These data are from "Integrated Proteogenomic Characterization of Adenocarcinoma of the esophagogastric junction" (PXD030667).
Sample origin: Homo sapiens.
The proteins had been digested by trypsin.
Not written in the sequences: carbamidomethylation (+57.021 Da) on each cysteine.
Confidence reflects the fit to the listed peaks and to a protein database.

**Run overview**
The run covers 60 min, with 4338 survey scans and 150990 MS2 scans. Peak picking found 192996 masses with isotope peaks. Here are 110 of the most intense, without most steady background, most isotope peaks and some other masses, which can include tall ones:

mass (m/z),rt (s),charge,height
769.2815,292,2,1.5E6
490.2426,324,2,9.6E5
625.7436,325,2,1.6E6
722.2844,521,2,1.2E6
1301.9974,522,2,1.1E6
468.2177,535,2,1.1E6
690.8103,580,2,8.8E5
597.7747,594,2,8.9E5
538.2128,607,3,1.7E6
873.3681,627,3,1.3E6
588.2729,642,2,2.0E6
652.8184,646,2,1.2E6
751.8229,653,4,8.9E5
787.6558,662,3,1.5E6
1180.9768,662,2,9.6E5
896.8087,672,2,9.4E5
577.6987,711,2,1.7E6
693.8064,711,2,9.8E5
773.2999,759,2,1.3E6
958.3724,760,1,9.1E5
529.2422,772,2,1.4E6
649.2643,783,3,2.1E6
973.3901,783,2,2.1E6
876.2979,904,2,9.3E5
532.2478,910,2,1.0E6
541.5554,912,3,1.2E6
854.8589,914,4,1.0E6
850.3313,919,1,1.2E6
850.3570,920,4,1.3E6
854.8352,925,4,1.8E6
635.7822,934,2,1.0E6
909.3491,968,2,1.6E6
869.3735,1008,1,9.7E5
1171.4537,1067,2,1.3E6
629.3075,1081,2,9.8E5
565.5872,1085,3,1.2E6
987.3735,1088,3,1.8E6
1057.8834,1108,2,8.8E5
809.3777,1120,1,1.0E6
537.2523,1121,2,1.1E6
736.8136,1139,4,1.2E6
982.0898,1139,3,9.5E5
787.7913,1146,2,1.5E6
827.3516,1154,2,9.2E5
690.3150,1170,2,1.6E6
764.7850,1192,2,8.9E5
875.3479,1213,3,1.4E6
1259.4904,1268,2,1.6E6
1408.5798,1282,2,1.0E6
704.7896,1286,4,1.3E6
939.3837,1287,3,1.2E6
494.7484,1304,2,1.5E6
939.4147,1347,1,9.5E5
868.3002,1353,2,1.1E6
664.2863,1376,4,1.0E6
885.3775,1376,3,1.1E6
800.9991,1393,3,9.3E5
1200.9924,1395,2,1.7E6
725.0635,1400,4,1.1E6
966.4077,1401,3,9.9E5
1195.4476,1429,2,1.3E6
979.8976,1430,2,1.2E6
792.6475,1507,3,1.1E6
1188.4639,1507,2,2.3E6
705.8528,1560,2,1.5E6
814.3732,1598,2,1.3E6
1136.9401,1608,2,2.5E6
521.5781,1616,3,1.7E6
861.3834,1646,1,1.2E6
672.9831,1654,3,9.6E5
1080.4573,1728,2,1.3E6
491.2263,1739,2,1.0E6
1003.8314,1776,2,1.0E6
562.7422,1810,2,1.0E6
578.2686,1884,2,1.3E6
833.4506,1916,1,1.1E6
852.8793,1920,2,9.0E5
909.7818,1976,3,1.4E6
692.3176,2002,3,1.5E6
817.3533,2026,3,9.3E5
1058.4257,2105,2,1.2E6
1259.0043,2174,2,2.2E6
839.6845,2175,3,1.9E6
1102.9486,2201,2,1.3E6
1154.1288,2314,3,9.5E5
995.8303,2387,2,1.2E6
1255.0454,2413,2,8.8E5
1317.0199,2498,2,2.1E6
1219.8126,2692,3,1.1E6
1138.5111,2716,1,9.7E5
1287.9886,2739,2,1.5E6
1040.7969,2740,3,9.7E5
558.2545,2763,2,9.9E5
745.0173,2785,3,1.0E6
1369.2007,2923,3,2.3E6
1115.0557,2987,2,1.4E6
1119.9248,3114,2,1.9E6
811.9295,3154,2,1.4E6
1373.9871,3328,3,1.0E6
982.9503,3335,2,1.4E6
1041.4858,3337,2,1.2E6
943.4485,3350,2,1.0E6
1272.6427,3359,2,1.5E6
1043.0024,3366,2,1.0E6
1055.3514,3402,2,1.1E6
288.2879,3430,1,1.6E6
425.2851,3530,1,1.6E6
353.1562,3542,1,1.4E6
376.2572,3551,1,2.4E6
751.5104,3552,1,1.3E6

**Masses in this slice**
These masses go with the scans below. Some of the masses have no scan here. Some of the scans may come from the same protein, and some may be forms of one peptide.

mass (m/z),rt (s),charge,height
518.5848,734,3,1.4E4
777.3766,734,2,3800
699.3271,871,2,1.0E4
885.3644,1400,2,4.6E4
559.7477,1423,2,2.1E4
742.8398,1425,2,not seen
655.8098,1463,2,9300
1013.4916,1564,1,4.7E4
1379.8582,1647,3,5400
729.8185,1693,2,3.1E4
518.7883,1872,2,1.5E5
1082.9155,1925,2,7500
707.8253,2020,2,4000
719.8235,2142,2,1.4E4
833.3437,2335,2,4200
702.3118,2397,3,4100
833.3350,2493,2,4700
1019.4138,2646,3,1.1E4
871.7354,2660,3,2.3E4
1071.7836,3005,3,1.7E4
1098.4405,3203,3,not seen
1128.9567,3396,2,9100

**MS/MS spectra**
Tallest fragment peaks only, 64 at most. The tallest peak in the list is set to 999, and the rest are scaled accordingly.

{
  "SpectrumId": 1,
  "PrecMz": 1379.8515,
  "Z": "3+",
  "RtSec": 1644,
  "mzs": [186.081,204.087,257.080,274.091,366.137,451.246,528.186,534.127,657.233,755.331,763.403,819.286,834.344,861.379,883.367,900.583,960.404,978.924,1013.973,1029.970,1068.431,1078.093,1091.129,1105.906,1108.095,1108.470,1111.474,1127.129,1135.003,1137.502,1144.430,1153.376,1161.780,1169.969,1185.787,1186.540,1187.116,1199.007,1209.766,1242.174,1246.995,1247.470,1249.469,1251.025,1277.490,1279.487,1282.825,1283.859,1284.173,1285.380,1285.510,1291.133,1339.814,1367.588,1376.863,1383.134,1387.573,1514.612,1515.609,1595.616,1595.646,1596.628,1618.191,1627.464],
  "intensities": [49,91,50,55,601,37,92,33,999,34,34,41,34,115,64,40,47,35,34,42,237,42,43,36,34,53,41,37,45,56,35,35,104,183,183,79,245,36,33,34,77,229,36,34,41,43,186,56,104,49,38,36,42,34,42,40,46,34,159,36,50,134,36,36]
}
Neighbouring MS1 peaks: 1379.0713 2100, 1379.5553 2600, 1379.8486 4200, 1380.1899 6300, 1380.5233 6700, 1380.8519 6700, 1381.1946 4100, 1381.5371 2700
Best candidate: unknown

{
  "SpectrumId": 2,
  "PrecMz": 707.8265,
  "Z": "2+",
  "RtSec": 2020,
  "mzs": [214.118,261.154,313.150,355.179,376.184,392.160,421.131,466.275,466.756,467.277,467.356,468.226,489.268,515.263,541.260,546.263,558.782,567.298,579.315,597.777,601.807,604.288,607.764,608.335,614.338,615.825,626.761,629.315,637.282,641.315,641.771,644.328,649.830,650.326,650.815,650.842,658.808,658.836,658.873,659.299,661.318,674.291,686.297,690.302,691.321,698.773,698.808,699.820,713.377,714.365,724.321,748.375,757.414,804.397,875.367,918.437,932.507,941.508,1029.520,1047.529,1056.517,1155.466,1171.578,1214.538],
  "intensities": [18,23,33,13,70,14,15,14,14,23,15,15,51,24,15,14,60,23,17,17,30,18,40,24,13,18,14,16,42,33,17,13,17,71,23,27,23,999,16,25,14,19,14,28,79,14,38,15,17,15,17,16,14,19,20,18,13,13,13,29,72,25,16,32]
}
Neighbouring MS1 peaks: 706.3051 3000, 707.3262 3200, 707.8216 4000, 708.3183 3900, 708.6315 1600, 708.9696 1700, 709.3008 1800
Best candidate: SLS[Phospho]DKLSDLDNK (confidence 98%)
Source protein: Dystonin (DST, Q03001)
Marked peaks: 658.836 is prec-98^2+; 691.321 is y6; 1056.517 is b10-98; 376.184 is y3; 558.782 is y10-98^2+; 489.268 is y4; 607.764 is y10^2+; 698.808 is prec-18^2+; 1214.538 is y10; 1047.529 is y9; 515.263 is y9-18^2+; 261.154 is y2; 804.397 is y7; 674.291 is y6-17; 604.288 is y5; 724.321 is b6; 713.377 is b7-98; 466.756 is y8^2+; 932.507 is y8; 1029.520 is y9-18; 941.508 is b9-98

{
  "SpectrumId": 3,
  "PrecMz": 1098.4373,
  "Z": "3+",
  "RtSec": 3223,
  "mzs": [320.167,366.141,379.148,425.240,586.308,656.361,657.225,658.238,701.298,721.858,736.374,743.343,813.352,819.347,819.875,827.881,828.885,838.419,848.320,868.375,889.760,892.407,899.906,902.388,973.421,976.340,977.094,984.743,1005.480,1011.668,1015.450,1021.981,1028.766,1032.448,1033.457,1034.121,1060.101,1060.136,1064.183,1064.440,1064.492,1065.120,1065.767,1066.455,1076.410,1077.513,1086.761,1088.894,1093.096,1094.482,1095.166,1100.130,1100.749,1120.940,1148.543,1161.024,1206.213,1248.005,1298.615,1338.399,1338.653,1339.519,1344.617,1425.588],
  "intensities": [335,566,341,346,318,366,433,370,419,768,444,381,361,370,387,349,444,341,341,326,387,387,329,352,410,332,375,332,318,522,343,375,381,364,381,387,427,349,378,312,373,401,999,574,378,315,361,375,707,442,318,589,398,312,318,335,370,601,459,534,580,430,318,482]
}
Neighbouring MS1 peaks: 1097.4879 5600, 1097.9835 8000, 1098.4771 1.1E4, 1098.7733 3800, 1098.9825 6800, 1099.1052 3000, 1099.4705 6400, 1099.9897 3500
Best candidate: S[Phospho]SSSVSPSSNAPGSCS[Phospho]PDGVDQQLLDDFHR (confidence 15%); else SSSSVS[Phospho]PSSNAPGSCS[Phospho]PDGVDQQLLDDFHR (confidence 15%); else S[Phospho]SSSVSPSSNAPGS[Phospho]CSPDGVDQQLLDDFHR (confidence 5%); else something unlisted (confidence 65%)
Same sequence; the site is what is uncertain.
Source protein: Tyrosine-protein phosphatase non-receptor type 3 (PTPN3, P26045), if the peptide is right
Marked peaks (best match): 1065.767 is prec-98^3+; 721.858 is y12^2+; 1248.005 is y22^2+; 701.298 is b8-98; 973.421 is b11-98; 902.388 is b10-98; 827.881 is y14^2+; 586.308 is y9^2+

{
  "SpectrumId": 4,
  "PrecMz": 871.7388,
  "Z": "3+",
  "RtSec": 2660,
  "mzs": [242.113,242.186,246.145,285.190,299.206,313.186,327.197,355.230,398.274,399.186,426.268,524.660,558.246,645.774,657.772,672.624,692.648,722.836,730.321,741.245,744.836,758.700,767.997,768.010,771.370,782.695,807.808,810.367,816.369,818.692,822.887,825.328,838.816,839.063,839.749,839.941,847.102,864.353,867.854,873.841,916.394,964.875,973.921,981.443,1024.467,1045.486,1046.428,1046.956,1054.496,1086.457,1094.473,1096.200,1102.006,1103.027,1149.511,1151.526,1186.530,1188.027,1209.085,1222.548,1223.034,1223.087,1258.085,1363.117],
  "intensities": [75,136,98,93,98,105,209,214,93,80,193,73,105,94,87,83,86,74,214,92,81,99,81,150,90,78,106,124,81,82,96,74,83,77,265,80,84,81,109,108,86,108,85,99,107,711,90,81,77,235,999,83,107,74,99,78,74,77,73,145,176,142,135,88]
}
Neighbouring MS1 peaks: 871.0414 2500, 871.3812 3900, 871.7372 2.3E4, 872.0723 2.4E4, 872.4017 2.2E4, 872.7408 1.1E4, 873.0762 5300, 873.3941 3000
Best candidate: VAAALPGMES[Phospho]TQDRSREDMIDIK (confidence 30%); else VAAALPGMESTQDRS[Phospho]REDMIDIK (confidence 15%); else VAAALPGMEST[Phospho]QDRSREDMIDIK (confidence 10%); else something unlisted (confidence 45%)
Same sequence; the site is what is uncertain.
Source protein: Ras-related protein Rab-6A (RAB6A, P20340), if the peptide is right
Marked peaks (best match): 1094.473 is y18^2+; 1045.486 is y18-98^2+; 426.268 is b5; 242.186 is y2-18; 1102.006 is y19-98^2+; 313.186 is b4; 398.274 is a5; 285.190 is a4; 1186.530 is y20^2+

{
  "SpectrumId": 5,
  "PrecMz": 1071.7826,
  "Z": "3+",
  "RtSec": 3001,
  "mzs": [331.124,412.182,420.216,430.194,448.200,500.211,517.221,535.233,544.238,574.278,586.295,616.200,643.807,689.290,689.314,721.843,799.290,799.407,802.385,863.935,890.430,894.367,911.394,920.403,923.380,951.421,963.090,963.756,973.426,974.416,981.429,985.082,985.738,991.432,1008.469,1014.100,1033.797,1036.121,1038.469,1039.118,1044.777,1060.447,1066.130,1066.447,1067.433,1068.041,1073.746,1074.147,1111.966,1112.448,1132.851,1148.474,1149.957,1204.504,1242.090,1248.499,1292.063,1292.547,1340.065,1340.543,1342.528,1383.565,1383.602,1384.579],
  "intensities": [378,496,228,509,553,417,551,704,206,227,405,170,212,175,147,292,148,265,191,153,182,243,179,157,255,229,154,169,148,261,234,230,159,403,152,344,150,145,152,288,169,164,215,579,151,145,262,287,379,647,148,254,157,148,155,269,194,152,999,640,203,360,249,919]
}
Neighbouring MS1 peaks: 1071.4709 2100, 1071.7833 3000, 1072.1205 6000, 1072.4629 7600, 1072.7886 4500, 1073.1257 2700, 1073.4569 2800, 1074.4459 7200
Best candidate: SSSSVSPSSNAPGSCS[Phospho]PDGVDQQLLDDFHR (confidence 75%); else SSSSVSPSSNAPGS[Phospho]CSPDGVDQQLLDDFHR (confidence 15%)
Same sequence; the site is what is uncertain.
Source protein: Tyrosine-protein phosphatase non-receptor type 3 (PTPN3, P26045)
Marked peaks (best match): 1340.065 is y24^2+; 535.233 is b6; 448.200 is b5; 517.221 is b6-18; 430.194 is b5-18; 586.295 is y9^2+; 991.432 is b11; 1111.966 is y19^2+; 331.124 is b4-18; 1383.565 is y25^2+; 721.843 is y12^2+; 1039.118 is prec-98^3+; 974.416 is b11-17; 574.278 is y4; 1066.130 is prec-17^3+; 643.807 is y10^2+; 802.385 is y6; 911.394 is y15^2+; 689.290 is y5; 920.403 is b10; 973.426 is b11-18; 1204.504 is y21^2+

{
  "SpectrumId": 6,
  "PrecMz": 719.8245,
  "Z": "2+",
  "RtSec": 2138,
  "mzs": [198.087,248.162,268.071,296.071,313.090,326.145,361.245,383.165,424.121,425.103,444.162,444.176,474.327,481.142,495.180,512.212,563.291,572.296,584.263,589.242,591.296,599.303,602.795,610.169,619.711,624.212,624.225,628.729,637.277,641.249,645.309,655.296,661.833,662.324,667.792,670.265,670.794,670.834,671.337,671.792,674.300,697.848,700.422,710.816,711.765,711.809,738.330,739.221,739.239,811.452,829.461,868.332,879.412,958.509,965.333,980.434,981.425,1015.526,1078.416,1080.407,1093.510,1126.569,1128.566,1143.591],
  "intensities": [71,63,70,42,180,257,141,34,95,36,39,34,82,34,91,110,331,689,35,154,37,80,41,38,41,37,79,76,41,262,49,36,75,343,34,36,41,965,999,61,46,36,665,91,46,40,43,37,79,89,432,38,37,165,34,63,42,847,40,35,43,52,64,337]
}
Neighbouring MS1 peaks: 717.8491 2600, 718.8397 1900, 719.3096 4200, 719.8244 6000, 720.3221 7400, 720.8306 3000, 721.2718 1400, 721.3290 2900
Best candidate: S[Phospho]GAQGEEPELLTK (confidence 99%)
Source protein: G-protein coupled receptor 68 (GPR68, Q15743)
Marked peaks: 671.337 is prec-98^2+ iso1; 670.834 is prec-98^2+; 1015.526 is y9; 572.296 is y10^2+; 700.422 is y6; 829.461 is y7; 1143.591 is y10; 563.291 is y10-18^2+; 641.249 is b7-98; 326.145 is b4-98; 958.509 is y8; 361.245 is y3; 512.212 is b6-98; 424.121 is b4; 710.816 is prec-18^2+; 811.452 is y7-18; 474.327 is y4; 599.303 is y11-17^2+; 198.087 is b3-98; 268.071 is a3; 248.162 is y2; 980.434 is b10-98; 1126.569 is y10-17; 1093.510 is b11-98; 1078.416 is b10; 739.221 is b7; 383.165 is b5-98; 481.142 is b5; 965.333 is b9

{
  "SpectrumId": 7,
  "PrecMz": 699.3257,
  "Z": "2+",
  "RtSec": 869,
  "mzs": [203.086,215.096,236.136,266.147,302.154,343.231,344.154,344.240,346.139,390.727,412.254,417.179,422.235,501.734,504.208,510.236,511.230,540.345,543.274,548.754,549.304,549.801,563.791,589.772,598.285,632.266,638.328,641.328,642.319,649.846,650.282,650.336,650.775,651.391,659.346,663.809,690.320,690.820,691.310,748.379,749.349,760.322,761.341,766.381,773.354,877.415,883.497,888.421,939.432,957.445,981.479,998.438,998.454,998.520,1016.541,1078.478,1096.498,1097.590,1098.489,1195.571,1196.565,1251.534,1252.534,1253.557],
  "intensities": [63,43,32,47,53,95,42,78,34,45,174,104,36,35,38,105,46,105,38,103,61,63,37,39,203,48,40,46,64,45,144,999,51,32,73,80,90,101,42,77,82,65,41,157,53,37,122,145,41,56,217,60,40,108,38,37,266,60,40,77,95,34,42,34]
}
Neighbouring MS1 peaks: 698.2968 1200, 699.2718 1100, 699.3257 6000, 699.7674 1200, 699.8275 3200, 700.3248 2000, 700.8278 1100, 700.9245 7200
Best candidate: AMVDSQQKS[Phospho]PVK (confidence 99%)
Source protein: Dystonin (DST, Q03001)
Marked peaks: 650.336 is prec-98^2+; 1096.498 is y9; 981.479 is y8; 598.285 is y10^2+; 412.254 is y4-98; 766.381 is y6; 888.421 is b8; 883.497 is y8-98; 998.520 is y9-98; 540.345 is y5-98; 510.236 is y4; 417.179 is b4; 548.754 is y9^2+; 690.820 is prec-17^2+; 343.231 is y3; 1196.565 is y10 iso1; 690.320 is prec-18^2+; 749.349 is y6-17; 663.809 is y11^2+; 1195.571 is y10; 748.379 is y6-18; 760.322 is b7; 203.086 is b2; 549.801 is y10-98^2+ iso1; 549.304 is y10-98^2+; 1097.590 is y10-98; 957.445 is b9-98; 302.154 is b3; 632.266 is b6; 1252.534 is b11 iso1; 344.154 is internal SQQ; 638.328 is y5; 589.772 is y10-17^2+; 504.208 is b5; 877.415 is y7-17; 1078.478 is y9-18; 346.139 is internal MVD; 1251.534 is b11

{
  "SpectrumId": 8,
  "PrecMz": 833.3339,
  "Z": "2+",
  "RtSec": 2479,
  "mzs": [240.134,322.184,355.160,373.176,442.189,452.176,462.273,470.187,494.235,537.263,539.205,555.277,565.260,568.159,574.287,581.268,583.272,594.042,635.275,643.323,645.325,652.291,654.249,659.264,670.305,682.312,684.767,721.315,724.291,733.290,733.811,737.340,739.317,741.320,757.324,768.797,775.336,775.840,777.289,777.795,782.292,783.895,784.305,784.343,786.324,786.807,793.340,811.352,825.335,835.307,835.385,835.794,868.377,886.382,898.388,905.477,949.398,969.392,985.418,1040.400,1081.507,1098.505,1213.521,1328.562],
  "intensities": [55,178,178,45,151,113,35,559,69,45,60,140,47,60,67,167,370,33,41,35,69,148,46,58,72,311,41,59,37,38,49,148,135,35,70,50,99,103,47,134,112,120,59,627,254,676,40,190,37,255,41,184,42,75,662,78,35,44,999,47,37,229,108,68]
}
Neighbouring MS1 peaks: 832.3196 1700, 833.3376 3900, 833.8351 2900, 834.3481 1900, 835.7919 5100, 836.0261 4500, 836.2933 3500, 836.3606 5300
Best candidate: S[Phospho]LGDDISSETSGDFR (confidence 99%)
Source protein: Annexin A3 (ANXA3, P12429)
Marked peaks: 985.418 is y9; 898.388 is y8; 784.343 is prec-98^2+; 470.187 is b5-98; 583.272 is b6-98; 682.312 is y6; 1098.505 is y10; 811.352 is y7; 355.160 is b4-98; 322.184 is y2; 581.268 is y5; 1213.521 is y11; 886.382 is b9-98; 670.305 is b7-98; 757.324 is b8-98; 494.235 is y4; 1328.562 is y12; 568.159 is b5; 240.134 is b3-98; 793.340 is y7-18; 741.320 is y14-17^2+

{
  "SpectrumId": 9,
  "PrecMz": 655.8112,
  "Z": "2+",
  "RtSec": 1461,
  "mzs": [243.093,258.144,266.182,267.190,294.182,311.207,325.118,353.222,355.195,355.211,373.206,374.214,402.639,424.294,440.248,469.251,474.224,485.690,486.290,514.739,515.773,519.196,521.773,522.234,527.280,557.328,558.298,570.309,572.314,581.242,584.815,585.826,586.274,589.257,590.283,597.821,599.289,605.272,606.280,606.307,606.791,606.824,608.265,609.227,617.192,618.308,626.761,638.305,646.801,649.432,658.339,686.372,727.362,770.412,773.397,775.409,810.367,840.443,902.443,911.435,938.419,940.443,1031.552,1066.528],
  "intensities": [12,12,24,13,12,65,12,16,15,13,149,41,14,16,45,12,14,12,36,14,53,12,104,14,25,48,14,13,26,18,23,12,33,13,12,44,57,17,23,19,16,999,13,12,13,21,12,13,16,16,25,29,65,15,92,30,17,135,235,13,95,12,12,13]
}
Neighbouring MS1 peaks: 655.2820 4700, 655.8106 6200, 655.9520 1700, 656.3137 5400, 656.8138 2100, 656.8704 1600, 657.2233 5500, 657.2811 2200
Best candidate: S[Phospho]LKESEALPEK (confidence 99%)
Source protein: Caveolae-associated protein 1 (CAVIN1, Q6NZI2)
Marked peaks: 606.824 is prec-98^2+; 902.443 is y8; 373.206 is y3; 840.443 is b8-98; 938.419 is b8; 773.397 is y7; 311.207 is b3-98; 727.362 is b7-98; 515.773 is y9^2+; 557.328 is y5; 440.248 is b4-98; 486.290 is y4; 686.372 is y6; 572.314 is y10^2+; 527.280 is b5-98; 355.195 is y3-18; 1066.528 is b10-98; 258.144 is y2-18; 469.251 is b9-98^2+

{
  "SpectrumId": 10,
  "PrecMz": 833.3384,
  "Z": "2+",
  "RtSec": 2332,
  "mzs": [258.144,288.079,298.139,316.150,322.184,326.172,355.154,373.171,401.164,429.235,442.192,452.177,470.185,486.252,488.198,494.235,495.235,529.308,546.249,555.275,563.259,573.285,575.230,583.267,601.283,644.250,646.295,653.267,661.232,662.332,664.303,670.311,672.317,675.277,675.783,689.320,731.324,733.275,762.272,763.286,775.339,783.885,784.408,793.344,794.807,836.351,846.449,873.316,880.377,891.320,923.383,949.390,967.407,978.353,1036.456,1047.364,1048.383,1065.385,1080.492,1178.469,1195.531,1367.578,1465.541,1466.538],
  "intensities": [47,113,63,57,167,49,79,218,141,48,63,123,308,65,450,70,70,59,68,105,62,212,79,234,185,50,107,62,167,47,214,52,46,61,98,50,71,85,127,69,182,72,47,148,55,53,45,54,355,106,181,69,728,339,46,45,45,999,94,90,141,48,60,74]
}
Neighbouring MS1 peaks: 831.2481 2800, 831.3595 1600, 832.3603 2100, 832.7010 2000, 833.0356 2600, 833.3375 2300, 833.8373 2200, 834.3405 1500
Best candidate: SLGDDISSETS[Phospho]GDFR (confidence 99%)
Source protein: Annexin A3 (ANXA3, P12429)
Marked peaks: 1065.385 is y9; 967.407 is y9-98; 488.198 is b5; 880.377 is y8-98; 978.353 is y8; 470.185 is b5-18; 583.267 is b6-18; 373.171 is b4; 664.303 is y6-98; 573.285 is a6; 601.283 is b6; 775.339 is b8; 661.232 is y5; 322.184 is y2; 793.344 is y7-98; 401.164 is internal LGDD; 762.272 is y6; 288.079 is internal GDD; 891.320 is y7; 1080.492 is y10-98; 1178.469 is y10; 733.275 is y13^2+; 1466.538 is y13 iso1; 494.235 is y4; 298.139 is internal DIS-18; 563.259 is y5-98; 1465.541 is y13; 316.150 is internal DIS; 873.316 is y7-18; 1367.578 is y13-98; 258.144 is b3

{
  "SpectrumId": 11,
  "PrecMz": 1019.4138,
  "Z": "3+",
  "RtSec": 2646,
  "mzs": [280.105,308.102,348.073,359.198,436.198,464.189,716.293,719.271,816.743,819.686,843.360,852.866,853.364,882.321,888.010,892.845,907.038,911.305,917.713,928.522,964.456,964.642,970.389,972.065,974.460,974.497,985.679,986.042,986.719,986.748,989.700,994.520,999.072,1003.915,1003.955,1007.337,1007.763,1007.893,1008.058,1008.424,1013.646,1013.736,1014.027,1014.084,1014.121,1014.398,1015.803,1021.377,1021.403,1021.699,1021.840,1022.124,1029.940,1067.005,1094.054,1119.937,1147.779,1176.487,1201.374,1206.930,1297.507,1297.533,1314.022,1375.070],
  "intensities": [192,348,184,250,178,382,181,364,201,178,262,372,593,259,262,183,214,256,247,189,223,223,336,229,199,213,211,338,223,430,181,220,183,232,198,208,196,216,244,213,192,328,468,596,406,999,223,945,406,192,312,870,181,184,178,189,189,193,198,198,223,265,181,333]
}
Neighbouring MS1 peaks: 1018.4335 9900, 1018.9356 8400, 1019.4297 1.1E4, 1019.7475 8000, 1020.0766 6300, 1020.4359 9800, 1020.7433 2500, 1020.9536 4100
Best candidate: FCGVNETENEDNTNRDS[Phospho]PIFDYSPR (confidence 30%); else FCGVNETENEDNTNRDSPIFDYS[Phospho]PR (confidence 15%); else FCGVNETENEDNTNRDSPIFDY[Phospho]SPR (confidence 10%); else something unlisted (confidence 45%)
Same sequence; the site is what is uncertain.
Source protein: Dystonin (DST, Q03001), if the peptide is right
Marked peaks (best match): 986.748 is prec-98^3+; 464.189 is b4; 308.102 is b2; 970.389 is y24^3+; 1375.070 is y23^2+; 1013.736 is prec-17^3+; 359.198 is y3; 436.198 is a4

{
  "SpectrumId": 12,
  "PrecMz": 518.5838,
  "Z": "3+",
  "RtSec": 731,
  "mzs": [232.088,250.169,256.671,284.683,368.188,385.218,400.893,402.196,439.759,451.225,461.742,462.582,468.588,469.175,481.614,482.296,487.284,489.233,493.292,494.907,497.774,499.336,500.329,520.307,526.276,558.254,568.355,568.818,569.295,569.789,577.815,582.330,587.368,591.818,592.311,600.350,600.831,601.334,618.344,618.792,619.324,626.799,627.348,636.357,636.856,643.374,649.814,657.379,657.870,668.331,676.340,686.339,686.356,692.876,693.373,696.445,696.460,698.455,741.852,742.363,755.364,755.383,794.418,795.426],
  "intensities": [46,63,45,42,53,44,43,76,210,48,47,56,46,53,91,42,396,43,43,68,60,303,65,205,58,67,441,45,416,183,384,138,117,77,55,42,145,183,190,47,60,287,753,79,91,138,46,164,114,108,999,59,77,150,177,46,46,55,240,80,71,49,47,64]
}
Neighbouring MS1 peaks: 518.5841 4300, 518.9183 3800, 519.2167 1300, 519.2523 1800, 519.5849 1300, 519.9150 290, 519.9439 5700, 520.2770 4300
Relative to scan 7, this peptide measures about 156.09 Da heavier. Moved by the same mass, divided by the ion's charge: that scan's y3 to 499.336 (y4 here), y5 to 794.418 (y6 here), y9^2+ to 626.799 (y10^2+ here), y10^2+ to 676.340 (y11^2+ here), y11^2+ to 741.852 (y12^2+ here).
Best candidate: AMVDSQQKS[Phospho]PVKR (confidence 99%)
Source protein: Dystonin (DST, Q03001)
Marked peaks: 676.340 is y11^2+; 627.348 is y11-98^2+; 568.355 is y5-98; 569.295 is y9^2+; 577.815 is y10-98^2+; 499.336 is y4; 626.799 is y10^2+; 741.852 is y12^2+; 520.307 is y9-98^2+; 494.907 is y12^3+; 250.169 is y4^2+; 451.225 is y11^3+; 461.742 is y7^2+; 794.418 is y6; 696.445 is y6-98; 385.218 is internal QQK; 482.296 is y4-17; 284.683 is y5-98^2+

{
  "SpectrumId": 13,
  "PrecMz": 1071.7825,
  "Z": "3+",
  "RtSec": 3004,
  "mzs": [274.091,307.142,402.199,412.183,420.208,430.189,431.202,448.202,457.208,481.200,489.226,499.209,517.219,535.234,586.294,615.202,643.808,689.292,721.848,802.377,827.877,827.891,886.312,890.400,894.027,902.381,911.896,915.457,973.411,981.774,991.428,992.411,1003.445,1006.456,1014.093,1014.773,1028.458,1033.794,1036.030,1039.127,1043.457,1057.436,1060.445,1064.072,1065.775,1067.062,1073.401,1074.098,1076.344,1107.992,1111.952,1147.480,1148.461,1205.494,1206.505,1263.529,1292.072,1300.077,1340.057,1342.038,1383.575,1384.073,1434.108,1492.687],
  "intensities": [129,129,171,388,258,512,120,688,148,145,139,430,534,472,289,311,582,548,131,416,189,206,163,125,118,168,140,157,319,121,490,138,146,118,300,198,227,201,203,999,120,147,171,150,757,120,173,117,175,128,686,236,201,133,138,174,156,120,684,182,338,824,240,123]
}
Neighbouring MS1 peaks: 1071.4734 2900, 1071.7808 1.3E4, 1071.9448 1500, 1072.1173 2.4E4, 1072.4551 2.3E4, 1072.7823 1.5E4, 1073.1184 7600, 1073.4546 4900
Best candidate: SSSSVSPSSNAPGSCS[Phospho]PDGVDQQLLDDFHR (confidence 70%); else SSSSVSPSSNAPGS[Phospho]CSPDGVDQQLLDDFHR (confidence 20%)
Same sequence; the site is what is uncertain.
Source protein: Tyrosine-protein phosphatase non-receptor type 3 (PTPN3, P26045)
Marked peaks (best match): 1039.127 is prec-98^3+; 1384.073 is y25^2+ iso1; 1065.775 is prec-18^3+; 448.202 is b5; 1111.952 is y19^2+; 1340.057 is y24^2+; 643.808 is y10^2+; 689.292 is y5; 517.219 is b6-18; 430.189 is b5-18; 991.428 is b11; 535.234 is b6; 802.377 is y6; 1383.575 is y25^2+; 973.411 is b11-18; 586.294 is y9^2+; 420.208 is a5; 1147.480 is y20^2+; 827.891 is y14^2+; 902.381 is b10-18; 915.457 is y7; 721.848 is y12^2+

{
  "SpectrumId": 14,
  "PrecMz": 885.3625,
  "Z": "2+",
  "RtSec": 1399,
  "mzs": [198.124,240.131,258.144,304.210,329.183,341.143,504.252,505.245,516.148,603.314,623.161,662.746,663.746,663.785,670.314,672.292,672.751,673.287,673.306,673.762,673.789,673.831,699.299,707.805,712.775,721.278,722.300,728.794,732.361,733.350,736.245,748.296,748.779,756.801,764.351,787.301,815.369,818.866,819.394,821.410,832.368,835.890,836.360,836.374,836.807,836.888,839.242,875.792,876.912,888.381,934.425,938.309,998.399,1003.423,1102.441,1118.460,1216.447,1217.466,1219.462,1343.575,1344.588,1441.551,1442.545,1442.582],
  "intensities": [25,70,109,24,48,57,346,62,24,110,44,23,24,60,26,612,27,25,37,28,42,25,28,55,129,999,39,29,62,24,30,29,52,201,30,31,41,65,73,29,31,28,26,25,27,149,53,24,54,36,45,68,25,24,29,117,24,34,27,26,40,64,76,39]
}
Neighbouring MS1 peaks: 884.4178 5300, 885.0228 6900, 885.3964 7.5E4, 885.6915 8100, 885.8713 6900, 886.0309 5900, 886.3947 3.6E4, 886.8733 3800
Best candidate: GSLAPQDS[Phospho]DSEVSQNR (confidence 99%)
Source protein: Tyrosine-protein phosphatase non-receptor type 3 (PTPN3, P26045)
Marked peaks: 721.278 is y12^2+; 672.292 is y12-98^2+; 504.252 is y4; 756.801 is y13^2+; 712.775 is y12-17^2+; 1118.460 is y10-98; 603.314 is y5; 258.144 is b3; 1442.545 is y12 iso1; 819.394 is y7; 240.131 is b3-18; 1441.551 is y12; 732.361 is y6; 341.143 is internal PQD; 707.805 is y13-98^2+; 329.183 is b4; 934.425 is y8; 1344.588 is y12-98 iso1; 764.351 is y14-98^2+; 748.296 is y13-17^2+; 672.751 is y11^2+; 1343.575 is y12-98; 836.374 is prec-98^2+; 1216.447 is y10; 663.746 is y11-18^2+

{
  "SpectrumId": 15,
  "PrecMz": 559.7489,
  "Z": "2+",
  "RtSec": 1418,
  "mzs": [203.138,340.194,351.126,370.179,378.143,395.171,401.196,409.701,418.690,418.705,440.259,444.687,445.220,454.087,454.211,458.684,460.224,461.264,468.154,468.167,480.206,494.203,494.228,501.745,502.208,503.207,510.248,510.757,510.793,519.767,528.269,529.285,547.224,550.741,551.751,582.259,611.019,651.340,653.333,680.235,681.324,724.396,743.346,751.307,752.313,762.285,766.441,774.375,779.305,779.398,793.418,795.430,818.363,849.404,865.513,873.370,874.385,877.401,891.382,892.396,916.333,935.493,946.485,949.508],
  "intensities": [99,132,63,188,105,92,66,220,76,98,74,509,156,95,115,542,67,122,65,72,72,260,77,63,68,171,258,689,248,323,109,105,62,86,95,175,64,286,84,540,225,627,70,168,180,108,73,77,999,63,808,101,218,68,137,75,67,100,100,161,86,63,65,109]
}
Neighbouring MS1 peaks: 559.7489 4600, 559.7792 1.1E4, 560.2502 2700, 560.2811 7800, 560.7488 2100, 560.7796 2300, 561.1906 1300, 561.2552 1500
Best candidate: RGSS[Phospho]PDVHAL (confidence 75%); else RGS[Phospho]SPDVHAL (confidence 20%)
Same sequence; the site is what is uncertain.
Source protein: Caveolae-associated protein 1 (CAVIN1, Q6NZI2)
Marked peaks (best match): 779.305 is b7; 510.757 is prec-98^2+; 458.684 is b8^2+; 680.235 is b6; 651.340 is y6; 494.203 is b9^2+; 681.324 is b7-98; 409.701 is b8-98^2+; 370.179 is b4-98; 582.259 is b6-98; 751.307 is a7; 445.220 is b9-98^2+; 340.194 is y3; 762.285 is b7-17; 203.138 is y2; 550.741 is prec-18^2+; 468.154 is b4

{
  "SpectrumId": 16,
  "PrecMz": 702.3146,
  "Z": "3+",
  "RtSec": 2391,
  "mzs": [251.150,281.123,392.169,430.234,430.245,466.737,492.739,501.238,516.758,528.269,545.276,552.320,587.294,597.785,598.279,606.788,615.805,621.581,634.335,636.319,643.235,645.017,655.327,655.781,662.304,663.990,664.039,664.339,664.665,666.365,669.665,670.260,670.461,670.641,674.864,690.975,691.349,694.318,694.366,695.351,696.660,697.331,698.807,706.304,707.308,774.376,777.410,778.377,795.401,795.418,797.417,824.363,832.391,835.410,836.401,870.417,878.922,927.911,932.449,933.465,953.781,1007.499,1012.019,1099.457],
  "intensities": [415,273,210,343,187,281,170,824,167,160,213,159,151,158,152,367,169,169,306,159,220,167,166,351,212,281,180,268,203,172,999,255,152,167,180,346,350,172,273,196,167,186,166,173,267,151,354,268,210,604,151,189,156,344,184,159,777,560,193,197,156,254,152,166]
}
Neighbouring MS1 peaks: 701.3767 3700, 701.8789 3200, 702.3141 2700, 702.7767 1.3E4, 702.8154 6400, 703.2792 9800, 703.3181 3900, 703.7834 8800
Best candidate: LHPAFQTPNS[Phospho]PGSGGFPTGR (confidence 99%)
Source protein: G-protein coupled receptor 68 (GPR68, Q15743)
Marked peaks: 669.665 is prec-98^3+; 501.238 is y11-98^2+; 878.922 is y18-98^2+; 795.418 is b7; 927.911 is y18^2+; 251.150 is b2; 606.788 is y13-98^2+; 777.410 is b7-18; 655.781 is y13^2+; 691.349 is y7; 835.410 is y9; 634.335 is y6; 466.737 is y10^2+; 694.366 is b6; 778.377 is y8; 545.276 is internal PAFQT; 932.449 is y10; 430.245 is y4; 706.304 is y14^2+; 696.660 is prec-17^3+; 698.807 is b13-18^2+; 1099.457 is y11

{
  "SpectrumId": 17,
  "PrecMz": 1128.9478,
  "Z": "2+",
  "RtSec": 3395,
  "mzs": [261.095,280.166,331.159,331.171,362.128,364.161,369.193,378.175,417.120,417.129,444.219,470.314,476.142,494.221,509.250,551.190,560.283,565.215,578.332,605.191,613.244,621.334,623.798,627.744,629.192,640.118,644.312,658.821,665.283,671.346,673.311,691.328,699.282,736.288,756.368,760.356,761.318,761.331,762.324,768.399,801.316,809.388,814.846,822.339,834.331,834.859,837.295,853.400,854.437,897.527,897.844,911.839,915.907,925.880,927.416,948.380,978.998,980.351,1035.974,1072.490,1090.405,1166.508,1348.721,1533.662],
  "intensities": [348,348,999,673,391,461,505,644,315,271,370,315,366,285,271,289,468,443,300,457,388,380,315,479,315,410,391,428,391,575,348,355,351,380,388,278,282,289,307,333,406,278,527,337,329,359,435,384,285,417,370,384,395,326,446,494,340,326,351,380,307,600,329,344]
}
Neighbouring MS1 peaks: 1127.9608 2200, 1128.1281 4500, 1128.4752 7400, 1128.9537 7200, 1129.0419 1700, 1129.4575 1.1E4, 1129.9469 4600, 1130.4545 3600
Best candidate: no confident match

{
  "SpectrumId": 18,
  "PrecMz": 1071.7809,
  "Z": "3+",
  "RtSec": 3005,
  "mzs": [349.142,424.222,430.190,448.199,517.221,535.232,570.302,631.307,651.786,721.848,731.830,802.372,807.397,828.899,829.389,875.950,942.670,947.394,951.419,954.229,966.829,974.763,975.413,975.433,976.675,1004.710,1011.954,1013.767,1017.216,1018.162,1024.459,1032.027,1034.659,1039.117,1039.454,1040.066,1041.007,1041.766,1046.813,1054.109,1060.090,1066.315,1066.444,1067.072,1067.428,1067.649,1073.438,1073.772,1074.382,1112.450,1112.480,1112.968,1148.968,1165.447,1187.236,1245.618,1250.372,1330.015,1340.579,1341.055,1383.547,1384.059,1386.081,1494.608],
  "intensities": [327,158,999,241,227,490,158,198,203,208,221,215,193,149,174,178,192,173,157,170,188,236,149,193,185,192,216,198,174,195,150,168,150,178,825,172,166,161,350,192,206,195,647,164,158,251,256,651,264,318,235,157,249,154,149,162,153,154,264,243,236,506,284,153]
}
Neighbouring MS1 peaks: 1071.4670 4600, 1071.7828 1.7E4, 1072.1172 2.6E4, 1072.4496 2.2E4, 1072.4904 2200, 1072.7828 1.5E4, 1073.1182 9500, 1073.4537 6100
Best candidate: SSSSVSPSSNAPGSCS[Phospho]PDGVDQQLLDDFHR (confidence 20%); else SSSSVSPSS[Phospho]NAPGSCSPDGVDQQLLDDFHR (confidence 15%); else SSSSVSPSSNAPGS[Phospho]CSPDGVDQQLLDDFHR (confidence 10%); else SSSSVSPS[Phospho]SNAPGSCSPDGVDQQLLDDFHR (confidence 10%); else something unlisted (confidence 45%)
Same sequence; the site is what is uncertain.
Source protein: Tyrosine-protein phosphatase non-receptor type 3 (PTPN3, P26045), if the peptide is right
Marked peaks (best match): 430.190 is b5-18; 535.232 is b6; 448.199 is b5; 517.221 is b6-18; 802.372 is y6; 721.848 is y12^2+; 1039.117 is prec-98^3+

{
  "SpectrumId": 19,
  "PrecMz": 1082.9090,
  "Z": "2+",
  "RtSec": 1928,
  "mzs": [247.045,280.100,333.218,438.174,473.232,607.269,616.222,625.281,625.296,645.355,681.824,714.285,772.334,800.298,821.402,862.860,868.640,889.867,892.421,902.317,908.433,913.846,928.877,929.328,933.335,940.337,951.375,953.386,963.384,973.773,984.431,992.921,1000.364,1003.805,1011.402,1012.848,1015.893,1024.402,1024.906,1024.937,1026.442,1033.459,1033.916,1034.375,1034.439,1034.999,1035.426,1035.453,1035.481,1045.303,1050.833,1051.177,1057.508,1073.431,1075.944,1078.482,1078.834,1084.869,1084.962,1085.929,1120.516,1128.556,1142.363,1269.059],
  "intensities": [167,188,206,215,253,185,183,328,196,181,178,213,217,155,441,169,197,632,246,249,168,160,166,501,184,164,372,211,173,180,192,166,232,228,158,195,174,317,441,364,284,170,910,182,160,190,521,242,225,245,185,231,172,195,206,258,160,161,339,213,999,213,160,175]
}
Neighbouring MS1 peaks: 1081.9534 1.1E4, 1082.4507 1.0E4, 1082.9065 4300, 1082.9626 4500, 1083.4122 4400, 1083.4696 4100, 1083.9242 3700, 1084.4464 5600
Best candidate: GSGSGGSGS[Phospho]DSEPDSPVFEDSK (confidence 35%); else GSGSGGSGSDS[Phospho]EPDSPVFEDSK (confidence 30%); else GSGSGGS[Phospho]GSDSEPDSPVFEDSK (confidence 15%); else something unlisted (confidence 20%)
Same sequence; the site is what is uncertain.
Source protein: Sterol regulatory element-binding protein 1 (SREBF1, P36956)
Marked peaks (best match): 1120.516 is y10; 1033.916 is prec-98^2+; 889.867 is y18-98^2+; 821.402 is y7; 625.281 is y5; 1045.303 is b12; 607.269 is y5-18; 908.433 is y8; 1142.363 is b13

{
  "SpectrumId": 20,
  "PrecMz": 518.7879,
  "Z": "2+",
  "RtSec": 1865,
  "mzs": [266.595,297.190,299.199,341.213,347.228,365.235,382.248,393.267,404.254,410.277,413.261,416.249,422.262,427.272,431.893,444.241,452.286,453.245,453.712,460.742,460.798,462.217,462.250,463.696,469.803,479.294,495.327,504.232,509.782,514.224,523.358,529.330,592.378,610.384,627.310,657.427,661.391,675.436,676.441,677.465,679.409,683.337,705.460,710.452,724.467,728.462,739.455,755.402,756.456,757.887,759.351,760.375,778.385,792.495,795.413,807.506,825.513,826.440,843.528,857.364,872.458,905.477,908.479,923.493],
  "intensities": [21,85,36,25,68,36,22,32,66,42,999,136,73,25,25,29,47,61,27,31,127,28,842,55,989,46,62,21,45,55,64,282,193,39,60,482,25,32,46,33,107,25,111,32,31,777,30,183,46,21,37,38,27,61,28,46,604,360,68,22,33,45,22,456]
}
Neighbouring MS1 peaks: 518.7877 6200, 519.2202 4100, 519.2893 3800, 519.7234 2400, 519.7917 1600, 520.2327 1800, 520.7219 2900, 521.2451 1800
Best candidate: LPAKLS[Phospho]ISK (confidence 95%)
Source protein: Caveolae-associated protein 1 (CAVIN1, Q6NZI2)
Marked peaks: 413.261 is y8-98^2+; 469.803 is prec-98^2+; 462.250 is y8^2+; 728.462 is y7-98; 825.513 is y8-98; 657.427 is y6-98; 923.493 is y8; 826.440 is y7; 529.330 is y5-98; 592.378 is b6-98; 755.402 is y6; 416.249 is y4-98; 705.460 is b7-98; 297.190 is internal PAK; 347.228 is y3; 523.358 is b5; 792.495 is b8-98; 453.245 is y8-18^2+; 627.310 is y5; 514.224 is y4; 905.477 is y8-18; 509.782 is prec-18^2+; 410.277 is b4; 872.458 is b8-18

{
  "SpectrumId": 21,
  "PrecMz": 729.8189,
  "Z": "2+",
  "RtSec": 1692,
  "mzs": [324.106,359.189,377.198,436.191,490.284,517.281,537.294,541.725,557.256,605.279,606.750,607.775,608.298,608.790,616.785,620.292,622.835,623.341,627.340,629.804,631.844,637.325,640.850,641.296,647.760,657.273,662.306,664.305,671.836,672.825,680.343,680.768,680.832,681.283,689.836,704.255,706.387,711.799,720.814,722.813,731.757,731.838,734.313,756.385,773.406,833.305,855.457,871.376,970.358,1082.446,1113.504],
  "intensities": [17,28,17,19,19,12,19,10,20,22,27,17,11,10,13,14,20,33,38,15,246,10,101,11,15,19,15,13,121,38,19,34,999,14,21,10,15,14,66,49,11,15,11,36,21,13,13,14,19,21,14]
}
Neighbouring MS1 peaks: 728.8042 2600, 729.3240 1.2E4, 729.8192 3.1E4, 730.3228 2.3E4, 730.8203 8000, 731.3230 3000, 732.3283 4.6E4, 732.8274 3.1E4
Best candidate: RS[Phospho]LS[Phospho]VEHLETK (confidence 99%)
Source protein: Tyrosine-protein phosphatase non-receptor type 3 (PTPN3, P26045)
Marked peaks: 680.832 is prec-98^2+; 720.814 is prec-18^2+; 627.340 is y5; 756.385 is y6; 359.189 is y3-18; 605.279 is b5-98; 1082.446 is b8; 557.256 is b9-98^2+; 490.284 is y4; 436.191 is b7-98^2+; 607.775 is b10-98^2+; 377.198 is y3; 324.106 is b2; 647.760 is b10-18^2+; 871.376 is b7-98; 1113.504 is b9-98; 855.457 is y7; 734.313 is b6-98; 541.725 is b8^2+

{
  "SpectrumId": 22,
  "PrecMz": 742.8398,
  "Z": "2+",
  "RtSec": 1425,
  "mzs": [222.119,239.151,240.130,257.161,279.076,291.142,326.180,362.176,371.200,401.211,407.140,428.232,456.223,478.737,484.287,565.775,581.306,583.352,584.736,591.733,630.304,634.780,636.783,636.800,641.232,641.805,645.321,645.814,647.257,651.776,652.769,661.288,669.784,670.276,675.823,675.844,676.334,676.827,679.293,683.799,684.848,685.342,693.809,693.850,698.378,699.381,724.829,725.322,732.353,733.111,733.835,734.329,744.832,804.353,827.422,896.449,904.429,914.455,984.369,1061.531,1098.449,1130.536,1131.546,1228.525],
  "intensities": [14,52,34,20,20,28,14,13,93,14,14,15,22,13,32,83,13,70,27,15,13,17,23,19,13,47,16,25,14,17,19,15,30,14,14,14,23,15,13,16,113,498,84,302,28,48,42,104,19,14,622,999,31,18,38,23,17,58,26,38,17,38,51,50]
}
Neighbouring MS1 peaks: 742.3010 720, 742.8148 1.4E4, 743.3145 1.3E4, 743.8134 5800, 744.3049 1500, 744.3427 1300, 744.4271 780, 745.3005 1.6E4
Best candidate: QKS[Phospho]FSEDVISHK (confidence 99%)
Source protein: Dystonin (DST, Q03001)
Marked peaks: 734.329 is prec-17^2+; 733.835 is prec-18^2+; 693.850 is prec-98^2+; 371.200 is y3; 565.775 is y10-98^2+; 583.352 is y5; 914.455 is y8; 239.151 is b2-18; 1131.546 is y10-98 iso1; 1228.525 is y10; 1130.536 is y10-98; 1061.531 is y9; 827.422 is y7; 240.130 is b2-17; 484.287 is y4; 669.784 is b11^2+; 698.378 is y6; 984.369 is b8-17; 896.449 is y8-18; 257.161 is b2; 804.353 is b7-98; 661.288 is b11-17^2+; 326.180 is b3-98; 407.140 is b3-17; 641.232 is b5-17

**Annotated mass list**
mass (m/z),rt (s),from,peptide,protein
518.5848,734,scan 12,AMVDSQQKS[Phospho]PVKR,DST
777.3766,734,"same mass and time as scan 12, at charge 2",AMVDSQQKS[Phospho]PVKR,DST
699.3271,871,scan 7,AMVDSQQKS[Phospho]PVK,DST
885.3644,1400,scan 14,GSLAPQDS[Phospho]DSEVSQNR,PTPN3
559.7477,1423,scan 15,RGSS[Phospho]PDVHAL (site uncertain),CAVIN1
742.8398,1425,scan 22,QKS[Phospho]FSEDVISHK,DST
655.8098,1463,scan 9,S[Phospho]LKESEALPEK,CAVIN1
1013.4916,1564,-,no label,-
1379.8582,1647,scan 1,no label,-
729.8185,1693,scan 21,RS[Phospho]LS[Phospho]VEHLETK,PTPN3
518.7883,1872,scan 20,LPAKLS[Phospho]ISK,CAVIN1
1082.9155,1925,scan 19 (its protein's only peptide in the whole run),GSGSGGSGS[Phospho]DSEPDSPVFEDSK (site uncertain),SREBF1 (rests on one peptide)
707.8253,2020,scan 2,SLS[Phospho]DKLSDLDNK,DST
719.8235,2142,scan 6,S[Phospho]GAQGEEPELLTK,GPR68
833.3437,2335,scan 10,SLGDDISSETS[Phospho]GDFR,ANXA3
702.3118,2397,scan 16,LHPAFQTPNS[Phospho]PGSGGFPTGR,GPR68
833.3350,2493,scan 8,S[Phospho]LGDDISSETSGDFR,ANXA3
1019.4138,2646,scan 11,FCGVNETENEDNTNRDS[Phospho]PIFDYSPR (only a guess),"DST, if the peptide is right"
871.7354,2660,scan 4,VAAALPGMES[Phospho]TQDRSREDMIDIK (only a guess),"RAB6A, if the peptide is right"
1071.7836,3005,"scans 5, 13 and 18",SSSSVSPSSNAPGSCS[Phospho]PDGVDQQLLDDFHR (site uncertain),PTPN3
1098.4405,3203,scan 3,S[Phospho]SSSVSPSSNAPGSCS[Phospho]PDGVDQQLLDDFHR (only a guess),"PTPN3, if the peptide is right"
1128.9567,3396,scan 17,no label,-

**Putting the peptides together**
- Scans 2, 7, 12 and 22: 4 peptides of Dystonin (DST, Q03001). These scans cover residues 1374-1386, 3966-3977 and 4747-4758 of its 7570 residues. Scan 11 may belong here too.
- Scans 5, 13, 14 and 21: 3 peptides of Tyrosine-protein phosphatase non-receptor type 3 (PTPN3, P26045). These scans cover residues 356-366, 418-433 and 454-483 of its 913 residues. Scans 3 and 18 may belong here too.
- Scans 6 and 16: 2 peptides of G-protein coupled receptor 68 (GPR68, Q15743). These scans cover residues 331-363 of its 365 residues.
- Scans 9, 15 and 20: 3 peptides of Caveolae-associated protein 1 (CAVIN1, Q6NZI2). These scans cover residues 162-181 and 363-372 of its 390 residues.